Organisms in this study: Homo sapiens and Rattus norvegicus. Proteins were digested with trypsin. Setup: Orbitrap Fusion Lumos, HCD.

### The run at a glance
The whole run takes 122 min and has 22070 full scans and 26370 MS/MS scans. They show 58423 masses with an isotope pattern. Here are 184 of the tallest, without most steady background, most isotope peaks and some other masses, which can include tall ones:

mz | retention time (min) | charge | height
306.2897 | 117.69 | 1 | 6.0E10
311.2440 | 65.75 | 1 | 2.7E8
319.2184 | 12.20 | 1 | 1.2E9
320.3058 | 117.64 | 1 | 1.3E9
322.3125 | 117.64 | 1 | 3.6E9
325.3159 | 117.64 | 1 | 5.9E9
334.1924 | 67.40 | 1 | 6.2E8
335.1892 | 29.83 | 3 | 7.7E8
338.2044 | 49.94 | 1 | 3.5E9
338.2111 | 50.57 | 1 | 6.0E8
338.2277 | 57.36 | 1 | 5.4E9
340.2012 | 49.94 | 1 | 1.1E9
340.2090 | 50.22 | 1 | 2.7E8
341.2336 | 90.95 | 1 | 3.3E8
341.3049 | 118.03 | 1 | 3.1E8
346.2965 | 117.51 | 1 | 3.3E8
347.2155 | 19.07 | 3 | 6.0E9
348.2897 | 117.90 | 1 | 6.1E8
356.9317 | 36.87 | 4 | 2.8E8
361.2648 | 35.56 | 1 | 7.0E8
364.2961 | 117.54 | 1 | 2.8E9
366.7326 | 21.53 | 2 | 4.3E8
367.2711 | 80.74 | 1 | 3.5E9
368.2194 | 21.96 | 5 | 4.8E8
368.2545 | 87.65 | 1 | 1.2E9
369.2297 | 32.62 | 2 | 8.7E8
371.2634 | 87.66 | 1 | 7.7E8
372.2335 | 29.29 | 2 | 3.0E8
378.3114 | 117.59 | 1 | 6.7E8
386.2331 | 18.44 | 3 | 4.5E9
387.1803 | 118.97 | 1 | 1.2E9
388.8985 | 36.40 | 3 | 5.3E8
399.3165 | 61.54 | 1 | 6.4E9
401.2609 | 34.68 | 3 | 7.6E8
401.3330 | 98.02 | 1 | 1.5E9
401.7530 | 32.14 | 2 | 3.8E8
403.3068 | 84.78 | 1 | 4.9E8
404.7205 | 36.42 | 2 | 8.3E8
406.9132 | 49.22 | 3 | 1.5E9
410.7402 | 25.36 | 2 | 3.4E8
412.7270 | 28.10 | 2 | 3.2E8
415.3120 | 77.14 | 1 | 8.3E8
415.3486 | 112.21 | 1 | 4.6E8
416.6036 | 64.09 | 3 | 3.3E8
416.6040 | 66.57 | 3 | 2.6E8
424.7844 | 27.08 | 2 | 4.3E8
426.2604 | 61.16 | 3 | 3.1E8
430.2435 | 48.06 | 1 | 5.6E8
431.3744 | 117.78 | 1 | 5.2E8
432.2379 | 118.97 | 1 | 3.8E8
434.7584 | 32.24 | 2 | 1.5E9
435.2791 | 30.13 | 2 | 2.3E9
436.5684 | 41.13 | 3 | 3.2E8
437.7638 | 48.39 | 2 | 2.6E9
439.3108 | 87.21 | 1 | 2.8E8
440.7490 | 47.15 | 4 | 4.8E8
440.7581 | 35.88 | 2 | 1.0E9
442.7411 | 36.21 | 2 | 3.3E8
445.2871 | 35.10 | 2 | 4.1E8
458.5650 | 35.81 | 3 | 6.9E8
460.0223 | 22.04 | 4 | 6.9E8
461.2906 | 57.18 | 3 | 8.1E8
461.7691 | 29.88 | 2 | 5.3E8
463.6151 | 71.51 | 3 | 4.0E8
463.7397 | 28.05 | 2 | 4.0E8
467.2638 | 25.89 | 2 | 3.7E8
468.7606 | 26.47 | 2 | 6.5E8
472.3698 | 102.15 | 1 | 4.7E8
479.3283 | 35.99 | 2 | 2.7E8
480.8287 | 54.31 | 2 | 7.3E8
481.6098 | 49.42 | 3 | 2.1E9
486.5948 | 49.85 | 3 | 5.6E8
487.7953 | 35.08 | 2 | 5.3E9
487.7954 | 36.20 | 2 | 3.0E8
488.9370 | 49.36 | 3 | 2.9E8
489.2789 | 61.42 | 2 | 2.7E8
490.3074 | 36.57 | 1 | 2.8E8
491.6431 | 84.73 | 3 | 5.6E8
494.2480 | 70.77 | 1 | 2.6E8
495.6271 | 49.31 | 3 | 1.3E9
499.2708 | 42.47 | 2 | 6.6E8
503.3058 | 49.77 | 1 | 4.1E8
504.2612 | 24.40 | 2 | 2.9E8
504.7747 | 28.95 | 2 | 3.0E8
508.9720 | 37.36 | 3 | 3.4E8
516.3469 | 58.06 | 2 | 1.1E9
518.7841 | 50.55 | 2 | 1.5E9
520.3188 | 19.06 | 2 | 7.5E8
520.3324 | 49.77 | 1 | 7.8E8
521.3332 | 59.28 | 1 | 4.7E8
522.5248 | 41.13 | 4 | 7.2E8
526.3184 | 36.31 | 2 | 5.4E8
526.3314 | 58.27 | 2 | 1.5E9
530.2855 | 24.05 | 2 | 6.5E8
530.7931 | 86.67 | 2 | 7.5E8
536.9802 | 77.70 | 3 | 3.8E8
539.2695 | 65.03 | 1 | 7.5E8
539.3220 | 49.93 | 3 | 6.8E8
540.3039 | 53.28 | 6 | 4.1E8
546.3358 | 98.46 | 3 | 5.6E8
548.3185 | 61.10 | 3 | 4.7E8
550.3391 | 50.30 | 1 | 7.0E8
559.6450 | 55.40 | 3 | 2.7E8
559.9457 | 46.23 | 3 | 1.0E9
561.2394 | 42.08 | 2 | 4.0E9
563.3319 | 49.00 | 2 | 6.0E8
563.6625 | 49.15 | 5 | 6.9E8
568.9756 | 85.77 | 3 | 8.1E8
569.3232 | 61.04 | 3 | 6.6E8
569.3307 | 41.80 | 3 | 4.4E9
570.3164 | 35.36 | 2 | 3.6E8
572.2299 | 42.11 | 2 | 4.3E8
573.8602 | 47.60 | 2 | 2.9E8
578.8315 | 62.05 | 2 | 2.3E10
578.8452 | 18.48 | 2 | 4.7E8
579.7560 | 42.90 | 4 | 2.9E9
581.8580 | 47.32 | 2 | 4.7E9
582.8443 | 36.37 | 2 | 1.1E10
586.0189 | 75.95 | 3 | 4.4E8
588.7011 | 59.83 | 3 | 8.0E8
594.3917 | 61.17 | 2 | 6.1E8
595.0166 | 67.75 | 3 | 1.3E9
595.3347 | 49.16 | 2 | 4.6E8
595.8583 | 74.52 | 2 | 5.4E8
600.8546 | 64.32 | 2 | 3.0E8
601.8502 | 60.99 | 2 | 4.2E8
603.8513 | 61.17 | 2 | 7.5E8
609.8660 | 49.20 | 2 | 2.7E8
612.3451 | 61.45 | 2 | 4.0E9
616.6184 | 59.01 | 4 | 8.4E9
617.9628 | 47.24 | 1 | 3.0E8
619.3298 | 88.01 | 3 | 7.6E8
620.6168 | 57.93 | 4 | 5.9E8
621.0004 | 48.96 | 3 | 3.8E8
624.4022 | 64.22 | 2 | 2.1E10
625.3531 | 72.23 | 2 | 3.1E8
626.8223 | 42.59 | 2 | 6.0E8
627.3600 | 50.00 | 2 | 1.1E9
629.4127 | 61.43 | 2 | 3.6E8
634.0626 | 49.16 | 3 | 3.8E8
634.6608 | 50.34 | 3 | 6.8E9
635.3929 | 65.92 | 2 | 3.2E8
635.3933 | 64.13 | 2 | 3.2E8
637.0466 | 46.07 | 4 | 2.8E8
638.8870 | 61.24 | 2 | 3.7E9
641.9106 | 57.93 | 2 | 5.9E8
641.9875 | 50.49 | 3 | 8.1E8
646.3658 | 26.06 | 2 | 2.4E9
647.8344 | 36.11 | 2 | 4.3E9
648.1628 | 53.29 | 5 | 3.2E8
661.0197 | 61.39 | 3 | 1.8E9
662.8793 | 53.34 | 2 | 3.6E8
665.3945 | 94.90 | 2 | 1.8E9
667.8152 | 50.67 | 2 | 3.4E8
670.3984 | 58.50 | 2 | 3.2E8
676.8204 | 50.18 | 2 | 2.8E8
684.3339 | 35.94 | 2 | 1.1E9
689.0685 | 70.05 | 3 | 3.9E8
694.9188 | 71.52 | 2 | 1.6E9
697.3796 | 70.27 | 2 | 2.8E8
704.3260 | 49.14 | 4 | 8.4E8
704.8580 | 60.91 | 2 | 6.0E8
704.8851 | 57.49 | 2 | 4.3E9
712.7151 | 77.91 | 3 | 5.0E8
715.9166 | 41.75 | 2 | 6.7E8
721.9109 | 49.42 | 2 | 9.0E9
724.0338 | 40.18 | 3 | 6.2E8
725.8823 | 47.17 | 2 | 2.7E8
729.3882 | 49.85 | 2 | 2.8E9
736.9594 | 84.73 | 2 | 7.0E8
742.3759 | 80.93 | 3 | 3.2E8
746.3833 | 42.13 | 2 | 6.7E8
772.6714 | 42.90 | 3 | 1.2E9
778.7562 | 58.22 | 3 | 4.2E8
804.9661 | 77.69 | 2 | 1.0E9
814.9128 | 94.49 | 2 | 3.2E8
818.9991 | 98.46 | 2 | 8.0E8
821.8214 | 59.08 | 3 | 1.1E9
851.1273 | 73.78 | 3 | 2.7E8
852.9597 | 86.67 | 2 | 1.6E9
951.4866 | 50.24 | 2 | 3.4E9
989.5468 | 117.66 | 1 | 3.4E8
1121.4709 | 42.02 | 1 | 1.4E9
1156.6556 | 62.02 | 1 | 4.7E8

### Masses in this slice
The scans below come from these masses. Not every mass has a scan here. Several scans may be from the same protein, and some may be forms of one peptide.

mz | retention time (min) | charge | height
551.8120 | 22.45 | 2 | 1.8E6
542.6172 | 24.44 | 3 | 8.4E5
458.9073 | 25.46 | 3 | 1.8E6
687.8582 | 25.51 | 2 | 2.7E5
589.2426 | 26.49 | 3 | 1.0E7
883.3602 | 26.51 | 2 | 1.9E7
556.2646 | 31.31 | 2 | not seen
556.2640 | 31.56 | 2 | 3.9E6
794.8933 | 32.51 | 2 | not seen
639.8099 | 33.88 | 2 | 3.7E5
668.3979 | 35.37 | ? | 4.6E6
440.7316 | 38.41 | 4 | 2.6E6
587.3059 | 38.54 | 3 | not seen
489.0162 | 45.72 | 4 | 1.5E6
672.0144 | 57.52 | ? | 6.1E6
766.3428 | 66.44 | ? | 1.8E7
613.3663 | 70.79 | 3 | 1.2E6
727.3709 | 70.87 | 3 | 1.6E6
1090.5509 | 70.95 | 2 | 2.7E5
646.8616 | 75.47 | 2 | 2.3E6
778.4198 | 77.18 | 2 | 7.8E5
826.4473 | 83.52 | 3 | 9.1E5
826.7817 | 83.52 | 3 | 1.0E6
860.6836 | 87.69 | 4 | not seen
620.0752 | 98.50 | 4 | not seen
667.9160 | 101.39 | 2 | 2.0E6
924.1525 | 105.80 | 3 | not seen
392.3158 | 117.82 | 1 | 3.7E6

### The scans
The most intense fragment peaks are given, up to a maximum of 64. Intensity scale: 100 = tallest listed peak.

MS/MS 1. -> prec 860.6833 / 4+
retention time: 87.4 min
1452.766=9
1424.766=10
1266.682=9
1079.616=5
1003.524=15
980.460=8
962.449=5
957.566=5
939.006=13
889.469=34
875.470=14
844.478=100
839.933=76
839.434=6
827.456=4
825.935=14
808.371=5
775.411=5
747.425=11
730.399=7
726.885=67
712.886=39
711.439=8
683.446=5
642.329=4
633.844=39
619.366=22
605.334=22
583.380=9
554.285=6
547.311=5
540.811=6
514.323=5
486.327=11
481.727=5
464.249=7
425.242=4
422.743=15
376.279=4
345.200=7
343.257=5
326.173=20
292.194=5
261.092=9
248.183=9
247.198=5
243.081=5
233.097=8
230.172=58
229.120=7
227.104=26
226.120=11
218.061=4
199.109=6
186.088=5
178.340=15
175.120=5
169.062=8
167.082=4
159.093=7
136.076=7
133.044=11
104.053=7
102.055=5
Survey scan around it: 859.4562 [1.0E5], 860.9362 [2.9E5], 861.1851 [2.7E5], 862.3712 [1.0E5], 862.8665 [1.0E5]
Peak assignments:
ion	m/z
y3+	619.366
y4+	747.425
y5+	844.478
y5++	422.743
y6+	957.566
b1+	345.200
b5++	540.811
b6++	605.334
b7+	1266.682
b7++	633.844
b8+	1452.766
b8++	726.885
b9++	775.411
b10++	839.933
b11++	889.469
b12++	939.006
b13++	1003.524
y4-NH3+	730.399
y5-NH3+	827.456
a8+	1424.766
internal-PE-CO	199.109
internal-GC(+57.02)	218.061
internal-PQ	226.120
internal-PE	227.104
internal-EV	229.120
internal-EM-CO	233.097
internal-EM-H2O	243.081
internal-EM	261.092
internal-PEV	326.173
internal-PEVV	425.242
internal-QK(+229.16)	486.327
internal-PEVVE	554.285
internal-PQK(+229.16)	583.380
internal-PQK(+229.16)Q	711.439
imm(E)	102.055
imm(M)	104.053
imm(C(cam))	133.044
imm(Y)	136.076
imm(W)	159.093
whole tag	230.172
Rank 1: (+229.16)-DTNK(+229.16)YEGWPEVVEMEGC(+57.02)IPQK(+229.16)QD (prob. 0.99)

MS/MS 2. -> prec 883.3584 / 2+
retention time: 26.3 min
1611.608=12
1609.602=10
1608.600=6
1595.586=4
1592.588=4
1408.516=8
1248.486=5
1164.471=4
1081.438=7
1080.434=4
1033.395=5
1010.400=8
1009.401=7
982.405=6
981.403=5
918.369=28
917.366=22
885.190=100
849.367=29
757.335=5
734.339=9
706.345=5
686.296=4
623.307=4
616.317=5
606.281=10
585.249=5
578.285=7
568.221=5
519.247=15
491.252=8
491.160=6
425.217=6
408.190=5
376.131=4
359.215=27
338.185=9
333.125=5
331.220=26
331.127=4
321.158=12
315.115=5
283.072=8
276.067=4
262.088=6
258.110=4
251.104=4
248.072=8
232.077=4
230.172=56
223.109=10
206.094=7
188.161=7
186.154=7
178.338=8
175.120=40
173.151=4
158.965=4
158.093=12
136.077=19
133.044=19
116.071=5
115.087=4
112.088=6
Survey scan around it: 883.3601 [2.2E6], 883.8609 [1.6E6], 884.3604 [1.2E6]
Peak assignments:
ion	m/z
y1+	175.120
y2+	338.185
y3+	425.217
y4+	585.249
y5+	686.296
y6+	757.335
y7+	917.366
b1+	359.215
b2+	519.247
b3+	606.281
b4+	734.339
b5+	849.367
b6+	1009.401
b7+	1080.434
y1-NH3+	158.093
y2-NH3+	321.158
y3-NH3+	408.190
y4-NH3+	568.221
a1+	331.220
a2+	491.252
a3+	578.285
a4+	706.345
a6+	981.403
internal-SY-CO	223.109
internal-C(+57.02)A	232.077
internal-C(+57.02)S	248.072
internal-SY	251.104
internal-TC(+57.02)	262.088
internal-DC(+57.02)	276.067
internal-C(+57.02)AT-H2O	315.115
internal-SQD	331.127
internal-C(+57.02)AT	333.125
internal-C(+57.02)SQ	376.131
internal-C(+57.02)SQD	491.160
imm(R-NH3)	112.088
imm(C(cam))	133.044
imm(Y)	136.077
whole tag	230.172
a6+ isotope	982.405
b6+ isotope	1010.400
Rank 1: (+229.16)-EC(+57.02)SQDC(+57.02)ATC(+57.02)SYR (prob. 0.99)

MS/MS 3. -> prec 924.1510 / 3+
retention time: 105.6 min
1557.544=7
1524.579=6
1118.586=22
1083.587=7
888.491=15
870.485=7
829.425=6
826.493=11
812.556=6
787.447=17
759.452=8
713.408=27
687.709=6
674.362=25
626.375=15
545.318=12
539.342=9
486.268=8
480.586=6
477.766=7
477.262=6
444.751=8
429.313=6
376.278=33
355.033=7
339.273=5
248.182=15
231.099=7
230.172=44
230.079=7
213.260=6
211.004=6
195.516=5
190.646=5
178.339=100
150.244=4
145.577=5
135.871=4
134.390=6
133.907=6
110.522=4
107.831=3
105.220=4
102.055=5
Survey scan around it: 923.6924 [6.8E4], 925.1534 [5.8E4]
Peak assignments:
ion	m/z
y1+	376.278
y2+	539.342
y3+	626.375
y4+	713.408
y5+	826.493
y7+	1083.587
b2+	545.318
b3+	674.362
b4+	787.447
b5+	888.491
b5++	444.751
b7+	1118.586
b5-H2O+	870.485
b6-H2O++	486.268
a4+	759.452
internal-DN	230.079
internal-TE	231.099
imm(E)	102.055
whole tag	230.172
Rank 1: (+229.16)-SK(+100.02)ELTTEIDNNIEQISSYK(+229.16) (prob. 0.90)

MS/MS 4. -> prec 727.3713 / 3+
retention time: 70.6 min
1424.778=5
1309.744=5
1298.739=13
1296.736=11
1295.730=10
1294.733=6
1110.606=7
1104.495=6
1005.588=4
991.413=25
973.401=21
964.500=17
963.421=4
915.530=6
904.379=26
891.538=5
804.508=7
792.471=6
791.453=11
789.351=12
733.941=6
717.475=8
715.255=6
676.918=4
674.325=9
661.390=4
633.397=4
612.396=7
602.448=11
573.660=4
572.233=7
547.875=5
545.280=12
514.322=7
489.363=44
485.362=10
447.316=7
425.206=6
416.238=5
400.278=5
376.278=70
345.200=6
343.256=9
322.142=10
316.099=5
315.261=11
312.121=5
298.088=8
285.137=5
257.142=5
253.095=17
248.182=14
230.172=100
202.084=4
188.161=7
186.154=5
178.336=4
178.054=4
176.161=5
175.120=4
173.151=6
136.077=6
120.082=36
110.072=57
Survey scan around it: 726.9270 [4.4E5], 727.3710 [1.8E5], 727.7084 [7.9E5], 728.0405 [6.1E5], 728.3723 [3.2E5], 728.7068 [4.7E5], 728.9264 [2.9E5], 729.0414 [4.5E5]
Peak assignments:
ion	m/z
y1+	376.278
y2+	489.363
y3+	602.448
y4+	717.475
y5+	804.508
y6+	891.538
y7+	1005.588
b1+	345.200
b2+	416.238
b3+	545.280
b4+	674.325
b5+	789.351
b6+	904.379
b7+	991.413
b8+	1104.495
b7-H2O+	973.401
a7+	963.421
whole tag	230.172
Rank 1: (+229.16)-DAEEDDSLANSSDLLK(+229.16) (prob. 0.99)

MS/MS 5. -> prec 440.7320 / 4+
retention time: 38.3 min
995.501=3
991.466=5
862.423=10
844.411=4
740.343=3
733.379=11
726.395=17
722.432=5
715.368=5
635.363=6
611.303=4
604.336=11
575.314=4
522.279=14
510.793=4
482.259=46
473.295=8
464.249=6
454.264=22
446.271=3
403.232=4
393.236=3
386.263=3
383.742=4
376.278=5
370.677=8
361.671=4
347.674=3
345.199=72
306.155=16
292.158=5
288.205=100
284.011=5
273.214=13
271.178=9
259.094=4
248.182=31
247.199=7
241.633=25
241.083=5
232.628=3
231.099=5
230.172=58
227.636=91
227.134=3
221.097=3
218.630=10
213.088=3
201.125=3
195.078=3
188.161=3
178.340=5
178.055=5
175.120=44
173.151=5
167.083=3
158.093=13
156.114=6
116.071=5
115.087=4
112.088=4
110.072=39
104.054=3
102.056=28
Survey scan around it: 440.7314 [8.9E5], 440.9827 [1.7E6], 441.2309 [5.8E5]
Peak assignments:
ion	m/z
y1+	175.120
y2+	288.205
y3+	403.232
y5++	446.271
y6++	510.793
y7++	575.314
b1+	345.199
b2+	482.259
b2++	241.633
b3+	611.303
b3++	306.155
b4+	740.343
b4++	370.677
y1-NH3+	158.093
y2-NH3+	271.178
b2-H2O+	464.249
b2-H2O++	232.628
b4-H2O++	361.671
a2+	454.264
internal-EE-CO	231.099
internal-EE-H2O	241.083
internal-EE	259.094
internal-K(+229.16)D	473.295
internal-MK(+229.16)D	604.336
internal-EMK(+229.16)D	733.379
imm(E)	102.056
imm(M)	104.054
imm(H)	110.072
imm(R-NH3)	112.088
whole tag	230.172
Rank 1: (+229.16)-N(+0.98)HEEEMK(+229.16)DLR (prob. 0.99)

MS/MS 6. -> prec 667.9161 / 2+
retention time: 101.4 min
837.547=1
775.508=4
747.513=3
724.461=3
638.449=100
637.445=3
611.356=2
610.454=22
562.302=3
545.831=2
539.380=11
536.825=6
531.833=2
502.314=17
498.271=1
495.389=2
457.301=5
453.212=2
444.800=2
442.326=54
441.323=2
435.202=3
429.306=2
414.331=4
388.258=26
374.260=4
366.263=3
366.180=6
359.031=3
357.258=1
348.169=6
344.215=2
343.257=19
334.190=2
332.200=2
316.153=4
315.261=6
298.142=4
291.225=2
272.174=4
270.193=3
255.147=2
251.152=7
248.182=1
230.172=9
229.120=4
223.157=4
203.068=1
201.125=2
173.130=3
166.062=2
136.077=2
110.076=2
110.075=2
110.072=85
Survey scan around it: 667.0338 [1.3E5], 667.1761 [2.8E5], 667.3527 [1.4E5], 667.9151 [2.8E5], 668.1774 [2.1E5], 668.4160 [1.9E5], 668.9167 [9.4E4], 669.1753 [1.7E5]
Peak assignments:
ion	m/z
b1+	343.257
b2+	442.326
b3+	539.380
b4+	638.449
b5+	775.508
b5++	388.258
b6++	444.800
b7++	502.314
b8++	545.831
b8-H2O++	536.825
a1+	315.261
a2+	414.331
a4+	610.454
a5+	747.513
internal-SI-CO	173.130
internal-SI	201.125
internal-DS	203.068
internal-HL-CO	223.157
internal-LD	229.120
internal-HL	251.152
internal-LDS-H2O	298.142
internal-LDS	316.153
internal-PVH	334.190
internal-HLD	366.180
internal-HLDS	453.212
internal-PVHLD	562.302
imm(H)	110.072
whole tag	230.172
Rank 1: (+229.16)-LVPVHLDSIL (prob. 0.98)

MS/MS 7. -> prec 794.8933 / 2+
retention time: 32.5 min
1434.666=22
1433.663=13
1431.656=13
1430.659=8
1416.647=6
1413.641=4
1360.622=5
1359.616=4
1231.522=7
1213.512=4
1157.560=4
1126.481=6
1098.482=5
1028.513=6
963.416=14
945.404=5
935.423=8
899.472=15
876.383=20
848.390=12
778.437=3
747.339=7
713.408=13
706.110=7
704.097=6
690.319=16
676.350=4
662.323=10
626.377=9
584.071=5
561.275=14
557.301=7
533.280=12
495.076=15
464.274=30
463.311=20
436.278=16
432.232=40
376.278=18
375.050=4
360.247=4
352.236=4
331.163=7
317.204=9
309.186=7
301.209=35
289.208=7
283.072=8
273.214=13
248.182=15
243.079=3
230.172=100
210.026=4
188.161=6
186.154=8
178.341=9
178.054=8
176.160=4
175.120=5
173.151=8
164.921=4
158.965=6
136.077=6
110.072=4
Peak assignments:
ion	m/z
y1+	376.278
y2+	463.311
y3+	626.377
y4+	713.408
y6+	899.472
y7+	1028.513
y8+	1157.560
b1+	317.204
b2+	432.232
b3+	561.275
b4+	690.319
b5+	747.339
b6+	876.383
b7+	963.416
b8+	1126.481
b9+	1213.512
b7-H2O+	945.404
a1+	289.208
a3+	533.280
a4+	662.323
a6+	848.390
a7+	935.423
a8+	1098.482
imm(Y)	136.077
whole tag	230.172
Rank 1: (+229.16)-SDEEGESYSK(+229.16) (prob. 0.99)

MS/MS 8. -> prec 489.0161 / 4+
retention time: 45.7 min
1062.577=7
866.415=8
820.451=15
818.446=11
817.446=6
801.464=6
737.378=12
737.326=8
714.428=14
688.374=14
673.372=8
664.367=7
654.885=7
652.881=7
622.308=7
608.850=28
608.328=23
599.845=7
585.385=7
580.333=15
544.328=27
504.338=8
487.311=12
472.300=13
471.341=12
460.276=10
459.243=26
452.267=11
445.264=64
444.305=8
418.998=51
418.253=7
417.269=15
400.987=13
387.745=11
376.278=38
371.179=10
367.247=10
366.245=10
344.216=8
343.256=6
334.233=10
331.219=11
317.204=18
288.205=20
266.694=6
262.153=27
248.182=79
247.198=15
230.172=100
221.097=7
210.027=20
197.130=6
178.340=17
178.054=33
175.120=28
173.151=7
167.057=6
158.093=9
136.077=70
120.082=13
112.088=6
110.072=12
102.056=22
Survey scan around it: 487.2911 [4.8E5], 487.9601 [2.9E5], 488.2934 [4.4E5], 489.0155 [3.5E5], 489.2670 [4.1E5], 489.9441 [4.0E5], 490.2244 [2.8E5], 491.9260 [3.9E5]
Peak assignments:
ion	m/z
y1+	376.278
y2++	266.694
y4++	387.745
y5++	452.267
y7++	544.328
y8++	608.850
y9++	673.372
b1+	317.204
b2+	445.264
b3+	608.328
b4+	737.378
b5+	866.415
y8-H2O++	599.845
y9-H2O++	664.367
a2+	417.269
a3+	580.333
imm(E)	102.056
imm(R-NH3)	112.088
imm(Y)	136.077
whole tag	230.172
Rank 1: (+229.16)-SQYEQ(+0.98)LAEQNRK(+229.16) (prob. 0.99)

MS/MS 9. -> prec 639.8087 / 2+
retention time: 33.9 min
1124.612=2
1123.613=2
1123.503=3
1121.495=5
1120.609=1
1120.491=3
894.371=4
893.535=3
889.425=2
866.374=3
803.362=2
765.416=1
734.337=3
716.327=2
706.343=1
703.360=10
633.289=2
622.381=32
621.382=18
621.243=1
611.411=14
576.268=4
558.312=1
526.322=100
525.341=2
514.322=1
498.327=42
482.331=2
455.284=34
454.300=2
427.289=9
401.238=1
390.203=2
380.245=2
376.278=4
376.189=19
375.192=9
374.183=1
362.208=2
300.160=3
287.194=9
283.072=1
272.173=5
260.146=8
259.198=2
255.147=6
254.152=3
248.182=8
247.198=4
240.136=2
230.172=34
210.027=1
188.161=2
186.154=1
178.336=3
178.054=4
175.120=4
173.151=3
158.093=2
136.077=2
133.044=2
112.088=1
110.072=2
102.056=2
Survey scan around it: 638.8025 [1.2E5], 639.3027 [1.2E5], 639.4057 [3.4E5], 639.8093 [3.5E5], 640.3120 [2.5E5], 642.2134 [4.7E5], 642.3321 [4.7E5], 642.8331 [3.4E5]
Peak assignments:
ion	m/z
y1+	175.120
y2+	272.173
y6+	703.360
y8+	889.425
b1+	390.203
b3+	576.268
b4+	633.289
b5+	734.337
b6+	894.371
y1-NH3+	158.093
y2-NH3+	255.147
b5-H2O+	716.327
a1+	362.208
a5+	706.343
a6+	866.374
imm(R-NH3)	112.088
imm(C(cam))	133.044
whole tag	230.172
Rank 1: (+229.16)-C(+57.02)ADGTC(+57.02)IPR (prob. 0.90)

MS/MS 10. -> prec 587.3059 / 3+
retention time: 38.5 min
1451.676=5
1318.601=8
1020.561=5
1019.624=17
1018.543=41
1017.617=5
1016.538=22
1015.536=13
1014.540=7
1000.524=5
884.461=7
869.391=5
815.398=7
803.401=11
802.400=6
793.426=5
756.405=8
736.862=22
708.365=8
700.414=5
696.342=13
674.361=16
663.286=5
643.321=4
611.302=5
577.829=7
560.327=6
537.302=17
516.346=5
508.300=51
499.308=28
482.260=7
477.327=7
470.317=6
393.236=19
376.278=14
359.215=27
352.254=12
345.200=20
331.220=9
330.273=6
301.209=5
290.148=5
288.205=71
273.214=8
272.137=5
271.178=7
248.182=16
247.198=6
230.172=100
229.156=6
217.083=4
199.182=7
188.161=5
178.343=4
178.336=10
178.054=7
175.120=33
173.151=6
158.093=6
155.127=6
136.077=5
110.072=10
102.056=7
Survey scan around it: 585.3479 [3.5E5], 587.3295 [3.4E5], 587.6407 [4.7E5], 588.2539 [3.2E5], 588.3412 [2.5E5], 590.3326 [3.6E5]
Same neutral mass as scan 5, in a different charge state and at about the same time. Recurring here: that scan's b1+, b2+, b3+, y1+ and y2+.
Peak assignments:
ion	m/z
y1+	175.120
y2+	288.205
y9++	708.365
b1+	345.200
b2+	482.260
b3+	611.302
b5+	869.391
b8++	736.862
y1-NH3+	158.093
y2-NH3+	271.178
imm(E)	102.056
imm(H)	110.072
whole tag	230.172
Rank 1: (+229.16)-N(+0.98)HEEEMK(+229.16)DLR (prob. 0.99)

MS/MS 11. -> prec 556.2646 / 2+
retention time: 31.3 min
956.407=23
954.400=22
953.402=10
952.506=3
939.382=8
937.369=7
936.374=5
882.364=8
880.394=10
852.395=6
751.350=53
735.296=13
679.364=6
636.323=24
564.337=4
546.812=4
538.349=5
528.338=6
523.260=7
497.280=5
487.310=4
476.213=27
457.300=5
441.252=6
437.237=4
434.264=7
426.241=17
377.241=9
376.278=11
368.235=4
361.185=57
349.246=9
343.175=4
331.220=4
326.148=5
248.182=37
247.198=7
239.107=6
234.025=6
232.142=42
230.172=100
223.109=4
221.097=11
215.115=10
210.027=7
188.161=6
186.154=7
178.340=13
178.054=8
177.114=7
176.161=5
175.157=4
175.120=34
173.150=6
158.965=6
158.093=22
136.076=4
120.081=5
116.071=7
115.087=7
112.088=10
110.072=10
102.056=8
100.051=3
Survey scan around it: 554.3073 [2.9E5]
Peak assignments:
ion	m/z
y1+	175.120
y2+	232.142
y3+	361.185
y4+	476.213
y7+	735.296
b1+	377.241
b2+	434.264
b4+	636.323
b5+	751.350
b6+	880.394
y1-NH3+	158.093
y2-NH3+	215.115
y3-H2O+	343.175
a1+	349.246
a6+	852.395
imm(E)	102.056
imm(R-NH3)	112.088
imm(F)	120.081
whole tag	230.172
Rank 1: (+229.16)-FGSDDEGR (prob. 0.99)

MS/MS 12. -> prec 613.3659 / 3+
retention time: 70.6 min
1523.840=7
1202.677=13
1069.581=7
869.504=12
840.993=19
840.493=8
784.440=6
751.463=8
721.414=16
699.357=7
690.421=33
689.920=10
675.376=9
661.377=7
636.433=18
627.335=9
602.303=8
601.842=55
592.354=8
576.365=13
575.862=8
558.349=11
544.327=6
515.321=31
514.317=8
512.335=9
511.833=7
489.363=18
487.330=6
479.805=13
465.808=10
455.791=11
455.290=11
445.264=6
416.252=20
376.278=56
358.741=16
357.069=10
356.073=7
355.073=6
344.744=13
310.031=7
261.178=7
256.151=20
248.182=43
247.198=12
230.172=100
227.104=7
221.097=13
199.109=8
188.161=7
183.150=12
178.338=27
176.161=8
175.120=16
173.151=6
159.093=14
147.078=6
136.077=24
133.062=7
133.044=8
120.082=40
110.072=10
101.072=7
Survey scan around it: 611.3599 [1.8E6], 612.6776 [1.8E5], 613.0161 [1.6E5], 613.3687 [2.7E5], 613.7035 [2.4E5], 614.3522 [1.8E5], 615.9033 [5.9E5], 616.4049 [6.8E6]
Peak assignments:
ion	m/z
y1+	376.278
y2+	489.363
y3+	636.433
y4+	751.463
b2++	358.741
b4++	479.805
b5++	544.327
b6+	1202.677
b6++	601.842
b7++	675.376
imm(F)	120.082
whole tag	230.172
Rank 1: (+229.16)-K(+229.16)ELEEDFIK(+229.16) (prob. 0.99)

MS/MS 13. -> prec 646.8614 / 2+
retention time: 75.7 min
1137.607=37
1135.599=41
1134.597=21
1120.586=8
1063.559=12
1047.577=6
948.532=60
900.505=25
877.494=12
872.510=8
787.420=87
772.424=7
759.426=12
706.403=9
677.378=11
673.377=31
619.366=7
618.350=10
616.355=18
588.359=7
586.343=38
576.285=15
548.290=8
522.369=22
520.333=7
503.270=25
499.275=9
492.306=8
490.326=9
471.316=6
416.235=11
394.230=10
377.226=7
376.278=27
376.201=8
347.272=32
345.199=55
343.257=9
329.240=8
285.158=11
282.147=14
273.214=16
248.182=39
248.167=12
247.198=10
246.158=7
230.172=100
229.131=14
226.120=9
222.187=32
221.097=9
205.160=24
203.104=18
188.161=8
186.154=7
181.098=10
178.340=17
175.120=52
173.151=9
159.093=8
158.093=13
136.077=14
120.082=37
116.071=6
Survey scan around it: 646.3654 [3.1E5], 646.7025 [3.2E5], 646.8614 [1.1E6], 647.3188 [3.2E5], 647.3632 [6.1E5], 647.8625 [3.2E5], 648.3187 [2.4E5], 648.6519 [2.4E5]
Peak assignments:
ion	m/z
y1+	175.120
y2+	246.158
y6+	677.378
y8+	877.494
y9+	948.532
b1+	345.199
b2+	416.235
b3+	503.270
b4+	616.355
b5+	673.377
b6+	787.420
b7+	900.505
b8+	1047.577
y1-NH3+	158.093
y2-NH3+	229.131
y3-NH3+	376.201
a4+	588.359
a6+	759.426
a7+	872.510
internal-LGN	285.158
imm(F)	120.082
whole tag	230.172
Rank 1: (+229.16)-DASLGNLFAR (prob. 0.99)

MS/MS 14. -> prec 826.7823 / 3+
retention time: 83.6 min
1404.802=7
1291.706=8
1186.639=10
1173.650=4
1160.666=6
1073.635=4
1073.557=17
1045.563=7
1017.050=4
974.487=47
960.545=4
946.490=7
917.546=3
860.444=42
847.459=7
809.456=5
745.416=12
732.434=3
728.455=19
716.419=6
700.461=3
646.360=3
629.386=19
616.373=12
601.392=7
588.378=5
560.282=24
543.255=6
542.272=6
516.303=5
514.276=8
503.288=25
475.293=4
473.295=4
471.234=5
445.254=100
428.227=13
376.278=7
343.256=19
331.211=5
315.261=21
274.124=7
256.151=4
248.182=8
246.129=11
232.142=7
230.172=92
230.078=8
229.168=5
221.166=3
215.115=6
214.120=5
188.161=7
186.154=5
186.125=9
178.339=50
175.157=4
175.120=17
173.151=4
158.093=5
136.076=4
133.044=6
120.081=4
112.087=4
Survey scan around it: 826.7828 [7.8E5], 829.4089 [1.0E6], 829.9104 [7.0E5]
Peak assignments:
ion	m/z
y1+	175.120
y2+	232.142
y3+	331.211
y4+	445.254
y5+	560.282
y6+	917.546
y8+	1073.635
y9+	1160.666
y10+	1291.706
y10++	646.360
y11+	1404.802
y13++	809.456
b1+	343.256
b2+	503.288
b3+	616.373
b4+	745.416
b5+	860.444
b6+	974.487
b7+	1073.557
b8+	1186.639
b14++	1017.050
y1-NH3+	158.093
y2-NH3+	215.115
y4-NH3+	428.227
y5-NH3+	543.255
a1+	315.261
a2+	475.293
a3+	588.378
a6+	946.490
a7+	1045.563
internal-NV-CO	186.125
internal-NV	214.120
internal-DN	230.078
internal-C(+57.02)L-CO	246.129
internal-C(+57.02)L	274.124
internal-K(+229.16)N(+0.98)	473.295
internal-SGVK(+229.16)	601.392
internal-GVK(+229.16)N(+0.98)	629.386
imm(R-NH3)	112.087
imm(C(cam))	133.044
whole tag	230.172
Rank 1: (+229.16)-IC(+57.02)LEDNVLMSGVK(+229.16)N(+0.98)NVGR picked at isotope +1 (prob. 0.90)

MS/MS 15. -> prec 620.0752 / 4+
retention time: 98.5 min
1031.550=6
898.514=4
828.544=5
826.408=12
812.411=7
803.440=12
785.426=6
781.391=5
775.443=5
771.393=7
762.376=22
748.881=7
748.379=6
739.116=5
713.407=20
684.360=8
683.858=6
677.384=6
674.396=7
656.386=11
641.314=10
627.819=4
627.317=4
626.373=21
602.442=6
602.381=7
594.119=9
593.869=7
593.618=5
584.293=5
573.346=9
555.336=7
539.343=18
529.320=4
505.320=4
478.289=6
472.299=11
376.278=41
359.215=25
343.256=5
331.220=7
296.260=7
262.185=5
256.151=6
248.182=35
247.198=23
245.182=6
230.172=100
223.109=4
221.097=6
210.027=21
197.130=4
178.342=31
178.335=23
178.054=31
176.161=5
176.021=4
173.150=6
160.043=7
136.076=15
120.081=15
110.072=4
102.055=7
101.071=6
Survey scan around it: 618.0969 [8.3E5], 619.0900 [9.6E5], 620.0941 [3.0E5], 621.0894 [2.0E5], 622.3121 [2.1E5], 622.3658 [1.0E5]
Compared with scan 3, the neutral mass is about 293.16 Da lighter. Shared peaks include that scan's y1+, y2+, y3+ and y4+.
Peak assignments:
ion	m/z
y1+	376.278
y2+	539.343
y3+	626.373
y4+	713.407
y11++	781.391
b1+	359.215
b2+	472.299
b3+	573.346
b4+	674.396
b5+	803.440
b3-H2O+	555.336
b4-H2O+	656.386
b5-H2O+	785.426
b6-H2O+	898.514
a1+	331.220
a5+	775.443
imm(Q)	101.071
imm(E)	102.055
imm(Y)	136.076
whole tag	230.172
Rank 1: (+229.16)-ELTTEIDNNIEQISSYK(+229.16) and a sodium ion in place of a proton (+21.982 Da), position not fixed by the fragments (prob. 0.90)

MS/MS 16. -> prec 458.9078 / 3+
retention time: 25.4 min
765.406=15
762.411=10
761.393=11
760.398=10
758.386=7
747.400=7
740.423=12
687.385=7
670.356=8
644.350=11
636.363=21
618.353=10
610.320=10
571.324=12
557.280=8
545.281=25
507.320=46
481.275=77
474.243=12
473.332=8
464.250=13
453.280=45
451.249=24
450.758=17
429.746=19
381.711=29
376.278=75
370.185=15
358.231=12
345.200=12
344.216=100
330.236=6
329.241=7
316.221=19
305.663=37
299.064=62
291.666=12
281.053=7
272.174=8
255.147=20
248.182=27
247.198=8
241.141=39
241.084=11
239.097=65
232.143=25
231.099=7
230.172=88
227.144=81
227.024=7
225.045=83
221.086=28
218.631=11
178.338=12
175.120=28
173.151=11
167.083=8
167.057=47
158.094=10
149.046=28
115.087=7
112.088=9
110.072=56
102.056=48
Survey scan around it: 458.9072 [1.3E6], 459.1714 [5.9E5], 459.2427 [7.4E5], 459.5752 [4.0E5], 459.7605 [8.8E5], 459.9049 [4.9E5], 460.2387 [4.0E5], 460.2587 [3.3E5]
Peak assignments:
ion	m/z
y1+	376.278
y2+	507.320
y3+	636.363
y4+	765.406
b1+	344.216
b2+	481.275
b2++	241.141
b3+	610.320
b3++	305.663
b4++	370.185
y3-H2O+	618.353
y4-H2O+	747.400
b2-NH3+	464.250
a1+	316.221
a2+	453.280
imm(E)	102.056
imm(H)	110.072
whole tag	230.172
Rank 1: (+229.16)-NHEEEMK(+229.16) (prob. 0.99)

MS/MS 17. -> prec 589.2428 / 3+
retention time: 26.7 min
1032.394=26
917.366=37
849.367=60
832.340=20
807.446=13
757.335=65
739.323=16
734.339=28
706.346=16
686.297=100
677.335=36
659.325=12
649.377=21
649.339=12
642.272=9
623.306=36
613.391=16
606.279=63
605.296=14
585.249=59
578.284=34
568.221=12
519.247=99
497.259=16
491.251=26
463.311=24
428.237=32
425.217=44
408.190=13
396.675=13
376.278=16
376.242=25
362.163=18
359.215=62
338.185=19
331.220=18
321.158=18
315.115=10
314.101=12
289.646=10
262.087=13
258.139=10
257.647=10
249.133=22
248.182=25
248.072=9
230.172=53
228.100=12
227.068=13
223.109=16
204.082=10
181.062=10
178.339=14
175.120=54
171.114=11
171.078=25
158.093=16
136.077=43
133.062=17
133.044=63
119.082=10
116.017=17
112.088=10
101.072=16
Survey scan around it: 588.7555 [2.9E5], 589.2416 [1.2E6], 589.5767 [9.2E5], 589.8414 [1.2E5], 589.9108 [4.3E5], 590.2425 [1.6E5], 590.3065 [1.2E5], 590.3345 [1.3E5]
Same neutral mass as scan 2, at another charge and at about the same time. The peaks in common include scan 2's b5+, y1+, y2+, y3+, y4+, y5+, y6+ and y7+.
Peak assignments:
ion	m/z
y1+	175.120
y2+	338.185
y3+	425.217
y4+	585.249
y5+	686.297
y6+	757.335
y7+	917.366
y8+	1032.394
b1+	359.215
b2+	519.247
b3+	606.279
b4+	734.339
b5+	849.367
y1-NH3+	158.093
y2-NH3+	321.158
y3-NH3+	408.190
y4-NH3+	568.221
y6-H2O+	739.323
b5-NH3+	832.340
a1+	331.220
a2+	491.251
a3+	578.284
a4+	706.346
internal-C(+57.02)S	248.072
internal-TC(+57.02)	262.087
imm(Q)	101.072
imm(R-NH3)	112.088
imm(C(cam))	133.044
imm(Y)	136.077
whole tag	230.172
Rank 1: (+229.16)-EC(+57.02)SQDC(+57.02)ATC(+57.02)SYR (prob. 0.99)

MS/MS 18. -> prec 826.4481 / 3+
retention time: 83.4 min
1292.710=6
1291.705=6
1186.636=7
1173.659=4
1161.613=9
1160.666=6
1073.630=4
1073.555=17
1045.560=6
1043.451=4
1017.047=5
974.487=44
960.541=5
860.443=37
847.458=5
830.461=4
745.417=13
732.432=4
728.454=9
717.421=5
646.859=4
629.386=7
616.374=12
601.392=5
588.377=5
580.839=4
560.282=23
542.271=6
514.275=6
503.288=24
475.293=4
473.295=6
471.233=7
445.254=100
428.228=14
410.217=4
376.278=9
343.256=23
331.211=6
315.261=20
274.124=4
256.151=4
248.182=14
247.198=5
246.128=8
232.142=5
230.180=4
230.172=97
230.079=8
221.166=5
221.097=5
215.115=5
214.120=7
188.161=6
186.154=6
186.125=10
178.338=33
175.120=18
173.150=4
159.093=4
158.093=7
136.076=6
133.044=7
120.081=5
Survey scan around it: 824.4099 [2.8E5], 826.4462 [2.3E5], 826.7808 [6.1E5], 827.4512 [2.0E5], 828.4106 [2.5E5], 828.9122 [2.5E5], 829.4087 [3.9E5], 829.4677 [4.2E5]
Peak assignments:
ion	m/z
y1+	175.120
y2+	232.142
y3+	331.211
y4+	445.254
y5+	560.282
y8+	1073.630
y9+	1160.666
y9++	580.839
y10+	1291.705
b1+	343.256
b2+	503.288
b3+	616.374
b4+	745.417
b5+	860.443
b6+	974.487
b7+	1073.555
b8+	1186.636
b14++	1017.047
y1-NH3+	158.093
y2-NH3+	215.115
y4-NH3+	428.228
a1+	315.261
a2+	475.293
a3+	588.377
a4+	717.421
a7+	1045.560
internal-NV-CO	186.125
internal-NV	214.120
internal-DN	230.079
internal-C(+57.02)L-CO	246.128
internal-C(+57.02)L	274.124
internal-K(+229.16)N(+0.98)	473.295
internal-SGVK(+229.16)	601.392
internal-GVK(+229.16)N(+0.98)	629.386
imm(C(cam))	133.044
whole tag	230.172
y10+ isotope	1292.710
Rank 1: (+229.16)-IC(+57.02)LEDNVLMSGVK(+229.16)N(+0.98)NVGR (prob. 0.99)

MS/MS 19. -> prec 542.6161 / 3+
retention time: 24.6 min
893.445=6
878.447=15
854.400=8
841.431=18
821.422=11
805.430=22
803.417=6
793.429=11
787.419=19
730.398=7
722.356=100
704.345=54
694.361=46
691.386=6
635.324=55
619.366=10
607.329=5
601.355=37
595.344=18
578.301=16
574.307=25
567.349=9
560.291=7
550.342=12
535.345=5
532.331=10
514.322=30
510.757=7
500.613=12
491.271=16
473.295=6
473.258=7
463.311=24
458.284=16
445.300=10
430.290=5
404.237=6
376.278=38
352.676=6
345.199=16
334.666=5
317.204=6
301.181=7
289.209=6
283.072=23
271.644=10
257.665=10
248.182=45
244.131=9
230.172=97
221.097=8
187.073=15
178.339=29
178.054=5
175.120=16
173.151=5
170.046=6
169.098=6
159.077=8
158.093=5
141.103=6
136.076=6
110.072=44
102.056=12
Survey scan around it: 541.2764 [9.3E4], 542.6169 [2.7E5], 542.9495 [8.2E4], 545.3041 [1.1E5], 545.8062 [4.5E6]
Peak assignments:
ion	m/z
y1+	376.278
y2+	463.311
y3+	550.342
y4+	619.366
y6+	805.430
b1+	317.204
b2+	404.237
b3+	491.271
b4+	578.301
b5+	635.324
b6+	722.356
b7+	821.422
b8+	878.447
y2-H2O+	445.300
y3-H2O+	532.331
y4-H2O+	601.355
y4-H2O++	301.181
y5-H2O+	730.398
y6-H2O+	787.419
b3-H2O+	473.258
b4-H2O+	560.291
b6-H2O+	704.345
b7-H2O+	803.417
a1+	289.209
a5+	607.329
a6+	694.361
a7+	793.429
internal-GE-CO	159.077
internal-GE	187.073
internal-GSV	244.131
imm(E)	102.056
whole tag	230.172
Rank 1: (+229.16)-SSSSGSVGES(-18.01)SSK(+229.16) (prob. 0.40); or (+229.16)-SSSSGSVGESS(-18.01)SK(+229.16) (prob. 0.35); or (+229.16)-SSSSGSVGE(-18.01)SSSK(+229.16) (prob. 0.05)

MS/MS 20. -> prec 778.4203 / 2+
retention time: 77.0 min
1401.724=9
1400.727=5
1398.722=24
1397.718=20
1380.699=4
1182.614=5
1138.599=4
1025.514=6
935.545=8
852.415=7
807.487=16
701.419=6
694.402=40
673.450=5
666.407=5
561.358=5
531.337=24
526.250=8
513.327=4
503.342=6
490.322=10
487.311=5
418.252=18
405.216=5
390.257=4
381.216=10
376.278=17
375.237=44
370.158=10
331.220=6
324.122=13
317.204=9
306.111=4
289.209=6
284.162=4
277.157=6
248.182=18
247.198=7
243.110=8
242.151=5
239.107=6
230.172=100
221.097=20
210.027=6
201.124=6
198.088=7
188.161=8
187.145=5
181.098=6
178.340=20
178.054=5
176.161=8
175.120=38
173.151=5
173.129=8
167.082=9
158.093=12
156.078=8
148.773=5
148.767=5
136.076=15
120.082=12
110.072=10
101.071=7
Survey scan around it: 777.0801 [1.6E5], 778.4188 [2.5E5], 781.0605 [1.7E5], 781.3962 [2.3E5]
Peak assignments:
ion	m/z
y1+	175.120
y3+	375.237
y8+	1025.514
y9+	1138.599
b1+	317.204
b2+	418.252
b3+	531.337
b4+	694.402
b5+	807.487
b6+	935.545
y1-NH3+	158.093
b3-H2O+	513.327
a1+	289.209
a2+	390.257
a3+	503.342
a4+	666.407
internal-YLQ	405.216
imm(Q)	101.071
imm(Y)	136.076
whole tag	230.172
Rank 1: (+229.16)-STLYLQMDSLR (prob. 0.99)

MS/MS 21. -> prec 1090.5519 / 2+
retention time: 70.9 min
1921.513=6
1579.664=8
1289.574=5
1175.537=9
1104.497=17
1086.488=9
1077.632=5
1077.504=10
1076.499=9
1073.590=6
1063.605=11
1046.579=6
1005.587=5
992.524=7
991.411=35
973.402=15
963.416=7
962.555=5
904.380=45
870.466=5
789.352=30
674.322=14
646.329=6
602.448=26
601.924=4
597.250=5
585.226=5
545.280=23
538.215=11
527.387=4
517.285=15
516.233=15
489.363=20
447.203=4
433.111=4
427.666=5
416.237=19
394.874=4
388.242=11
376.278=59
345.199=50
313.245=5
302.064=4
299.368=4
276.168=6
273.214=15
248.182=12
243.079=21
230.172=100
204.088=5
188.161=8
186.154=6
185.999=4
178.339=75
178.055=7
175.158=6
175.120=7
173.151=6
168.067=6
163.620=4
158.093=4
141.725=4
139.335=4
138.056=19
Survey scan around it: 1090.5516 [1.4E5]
Same neutral mass as scan 4, at another charge and at about the same time. Shared peaks include that scan's b5+, b6+, b7+, b8+, y1+, y2+, y3+ and y7+.
Peak assignments:
ion	m/z
y1+	376.278
y2+	489.363
y3+	602.448
y7+	1005.587
b1+	345.199
b2+	416.237
b3+	545.280
b4+	674.322
b5+	789.352
b6+	904.380
b7+	991.411
b8+	1104.497
b9+	1175.537
b10+	1289.574
b7-H2O+	973.402
b8-H2O+	1086.488
a2+	388.242
a3+	517.285
a4+	646.329
a7+	963.416
a8+	1076.499
whole tag	230.172
a8+ isotope	1077.504
Rank 1: (+229.16)-DAEEDDSLANSSDLLK(+229.16) (prob. 0.99)

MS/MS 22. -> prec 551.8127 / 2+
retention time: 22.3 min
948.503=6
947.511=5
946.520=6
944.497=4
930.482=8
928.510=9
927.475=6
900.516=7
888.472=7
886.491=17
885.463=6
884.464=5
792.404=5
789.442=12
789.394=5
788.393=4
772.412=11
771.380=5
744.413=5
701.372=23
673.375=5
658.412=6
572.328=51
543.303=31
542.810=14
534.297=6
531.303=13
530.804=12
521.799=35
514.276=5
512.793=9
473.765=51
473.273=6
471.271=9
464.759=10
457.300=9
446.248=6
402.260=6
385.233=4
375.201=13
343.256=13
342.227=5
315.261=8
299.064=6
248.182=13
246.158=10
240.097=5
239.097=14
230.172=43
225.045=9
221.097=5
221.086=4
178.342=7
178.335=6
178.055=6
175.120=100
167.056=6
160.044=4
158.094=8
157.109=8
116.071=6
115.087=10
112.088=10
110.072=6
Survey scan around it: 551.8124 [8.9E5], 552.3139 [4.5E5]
Peak assignments:
ion	m/z
y1+	175.120
y3+	402.260
y4+	531.303
b1+	343.256
b2+	457.300
b3+	572.328
b4+	701.372
b5+	772.412
b6+	928.510
b6++	464.759
y1-H2O+	157.109
y1-NH3+	158.094
y3-NH3+	385.233
y4-NH3+	514.276
a1+	315.261
a4+	673.375
a5+	744.413
a6+	900.516
p-H2O++	542.810
p-NH3++	543.303
imm(R-NH3)	112.088
whole tag	230.172
Rank 1: (+229.16)-LNDEARR (prob. 0.99)

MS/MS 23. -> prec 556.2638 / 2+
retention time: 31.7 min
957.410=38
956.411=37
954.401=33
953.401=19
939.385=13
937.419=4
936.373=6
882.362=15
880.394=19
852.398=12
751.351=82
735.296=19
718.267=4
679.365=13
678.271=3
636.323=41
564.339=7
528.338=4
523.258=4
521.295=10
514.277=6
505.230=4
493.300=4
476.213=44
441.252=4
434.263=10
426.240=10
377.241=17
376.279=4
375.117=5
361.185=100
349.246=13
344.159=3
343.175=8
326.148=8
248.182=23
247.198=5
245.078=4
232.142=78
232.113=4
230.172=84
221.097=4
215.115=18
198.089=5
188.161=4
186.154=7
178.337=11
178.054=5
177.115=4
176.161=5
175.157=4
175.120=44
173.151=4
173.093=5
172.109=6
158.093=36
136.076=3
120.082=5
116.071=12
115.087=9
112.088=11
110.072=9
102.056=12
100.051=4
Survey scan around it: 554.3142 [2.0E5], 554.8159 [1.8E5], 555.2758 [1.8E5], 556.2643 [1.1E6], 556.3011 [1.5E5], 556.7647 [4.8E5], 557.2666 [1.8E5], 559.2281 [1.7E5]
Same precursor as scan 11 and at about the same time. The peaks in common include scan 11's b4+, b5+, b6+, y1+, y2+, y3+, y4+ and y7+.
Peak assignments:
ion	m/z
y1+	175.120
y2+	232.142
y3+	361.185
y4+	476.213
y6+	678.271
y7+	735.296
b1+	377.241
b2+	434.263
b3+	521.295
b4+	636.323
b5+	751.351
b6+	880.394
b7+	937.419
y1-NH3+	158.093
y2-NH3+	215.115
y3-H2O+	343.175
y3-NH3+	344.159
y7-NH3+	718.267
a1+	349.246
a3+	493.300
a6+	852.398
internal-DE	245.078
internal-GSDD	375.117
imm(E)	102.056
imm(R-NH3)	112.088
imm(F)	120.082
whole tag	230.172
Rank 1: (+229.16)-FGSDDEGR (prob. 0.99)

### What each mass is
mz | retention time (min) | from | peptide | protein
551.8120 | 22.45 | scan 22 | (+229.16)-LNDEARR | FAM3C
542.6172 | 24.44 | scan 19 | (+229.16)-SSSSGSVGES(-18.01)SSK(+229.16) (site uncertain) | KRT10 (or a close relative)
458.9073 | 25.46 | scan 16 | (+229.16)-NHEEEMK(+229.16) | KRT10 (or a close relative)
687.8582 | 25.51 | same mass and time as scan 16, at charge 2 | (+229.16)-NHEEEMK(+229.16) | KRT10 (or a close relative)
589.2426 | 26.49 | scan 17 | (+229.16)-EC(+57.02)SQDC(+57.02)ATC(+57.02)SYR | PENK
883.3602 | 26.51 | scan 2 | (+229.16)-EC(+57.02)SQDC(+57.02)ATC(+57.02)SYR | PENK
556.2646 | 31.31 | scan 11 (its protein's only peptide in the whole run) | (+229.16)-FGSDDEGR | PTHLH (rests on one peptide)
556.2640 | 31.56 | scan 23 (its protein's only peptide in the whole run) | (+229.16)-FGSDDEGR | PTHLH (rests on one peptide)
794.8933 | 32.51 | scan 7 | (+229.16)-SDEEGESYSK(+229.16) | PENK
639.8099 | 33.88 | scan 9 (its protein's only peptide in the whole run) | (+229.16)-C(+57.02)ADGTC(+57.02)IPR | LRP1B (rests on one peptide)
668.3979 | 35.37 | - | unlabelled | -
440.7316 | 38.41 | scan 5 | (+229.16)-N(+0.98)HEEEMK(+229.16)DLR | KRT10 (or a close relative)
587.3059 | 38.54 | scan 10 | (+229.16)-N(+0.98)HEEEMK(+229.16)DLR | KRT10 (or a close relative)
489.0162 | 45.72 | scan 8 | (+229.16)-SQYEQ(+0.98)LAEQNRK(+229.16) | KRT10 (or a close relative)
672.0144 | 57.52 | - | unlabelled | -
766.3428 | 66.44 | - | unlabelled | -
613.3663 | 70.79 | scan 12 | (+229.16)-K(+229.16)ELEEDFIK(+229.16) | COTL1
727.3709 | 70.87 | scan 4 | (+229.16)-DAEEDDSLANSSDLLK(+229.16) | PENK
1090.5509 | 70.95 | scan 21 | (+229.16)-DAEEDDSLANSSDLLK(+229.16) | PENK
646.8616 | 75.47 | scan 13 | (+229.16)-DASLGNLFAR | FAM3C
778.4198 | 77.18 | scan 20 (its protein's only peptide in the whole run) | (+229.16)-STLYLQMDSLR | a variant or close relative of Ighg (rests on one peptide)
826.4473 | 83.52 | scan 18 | (+229.16)-IC(+57.02)LEDNVLMSGVK(+229.16)N(+0.98)NVGR | FAM3C
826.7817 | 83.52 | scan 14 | (+229.16)-IC(+57.02)LEDNVLMSGVK(+229.16)N(+0.98)NVGR picked at isotope +1 | FAM3C
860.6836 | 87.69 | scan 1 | (+229.16)-DTNK(+229.16)YEGWPEVVEMEGC(+57.02)IPQK(+229.16)QD | FAM3C
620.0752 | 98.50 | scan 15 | (+229.16)-ELTTEIDNNIEQISSYK(+229.16) + a sodium ion in place of a proton (+21.982 Da) (site open) | KRT10 (or a close relative)
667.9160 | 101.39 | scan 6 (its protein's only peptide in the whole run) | (+229.16)-LVPVHLDSIL | RNASE6 (rests on one peptide)
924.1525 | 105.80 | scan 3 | (+229.16)-SK(+100.02)ELTTEIDNNIEQISSYK(+229.16) | KRT10 (or a close relative)
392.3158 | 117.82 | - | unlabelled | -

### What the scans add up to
- Scans 1, 13, 14, 18 and 22: 4 peptides of Protein FAM3C (FAM3C, Q92520, Homo sapiens). These scans cover residues 32-41, 85-102, 157-163 and 205-227 of its 227 residues.
- Scans 2, 4, 7, 17 and 21: 3 peptides of Proenkephalin-A (PENK, P01210, Homo sapiens). These scans cover residues 25-36, 143-158 and 243-252 of its 267 residues.
- Scans 3, 5, 8, 10, 15, 16 and 19: 6 peptides of Keratin, type I cytoskeletal 10 (KRT10, P13645, Homo sapiens). These scans cover residues 286-295, 323-334, 344-362 and 568-580 of its 584 residues. 1 of the peptides could also come from a close relative.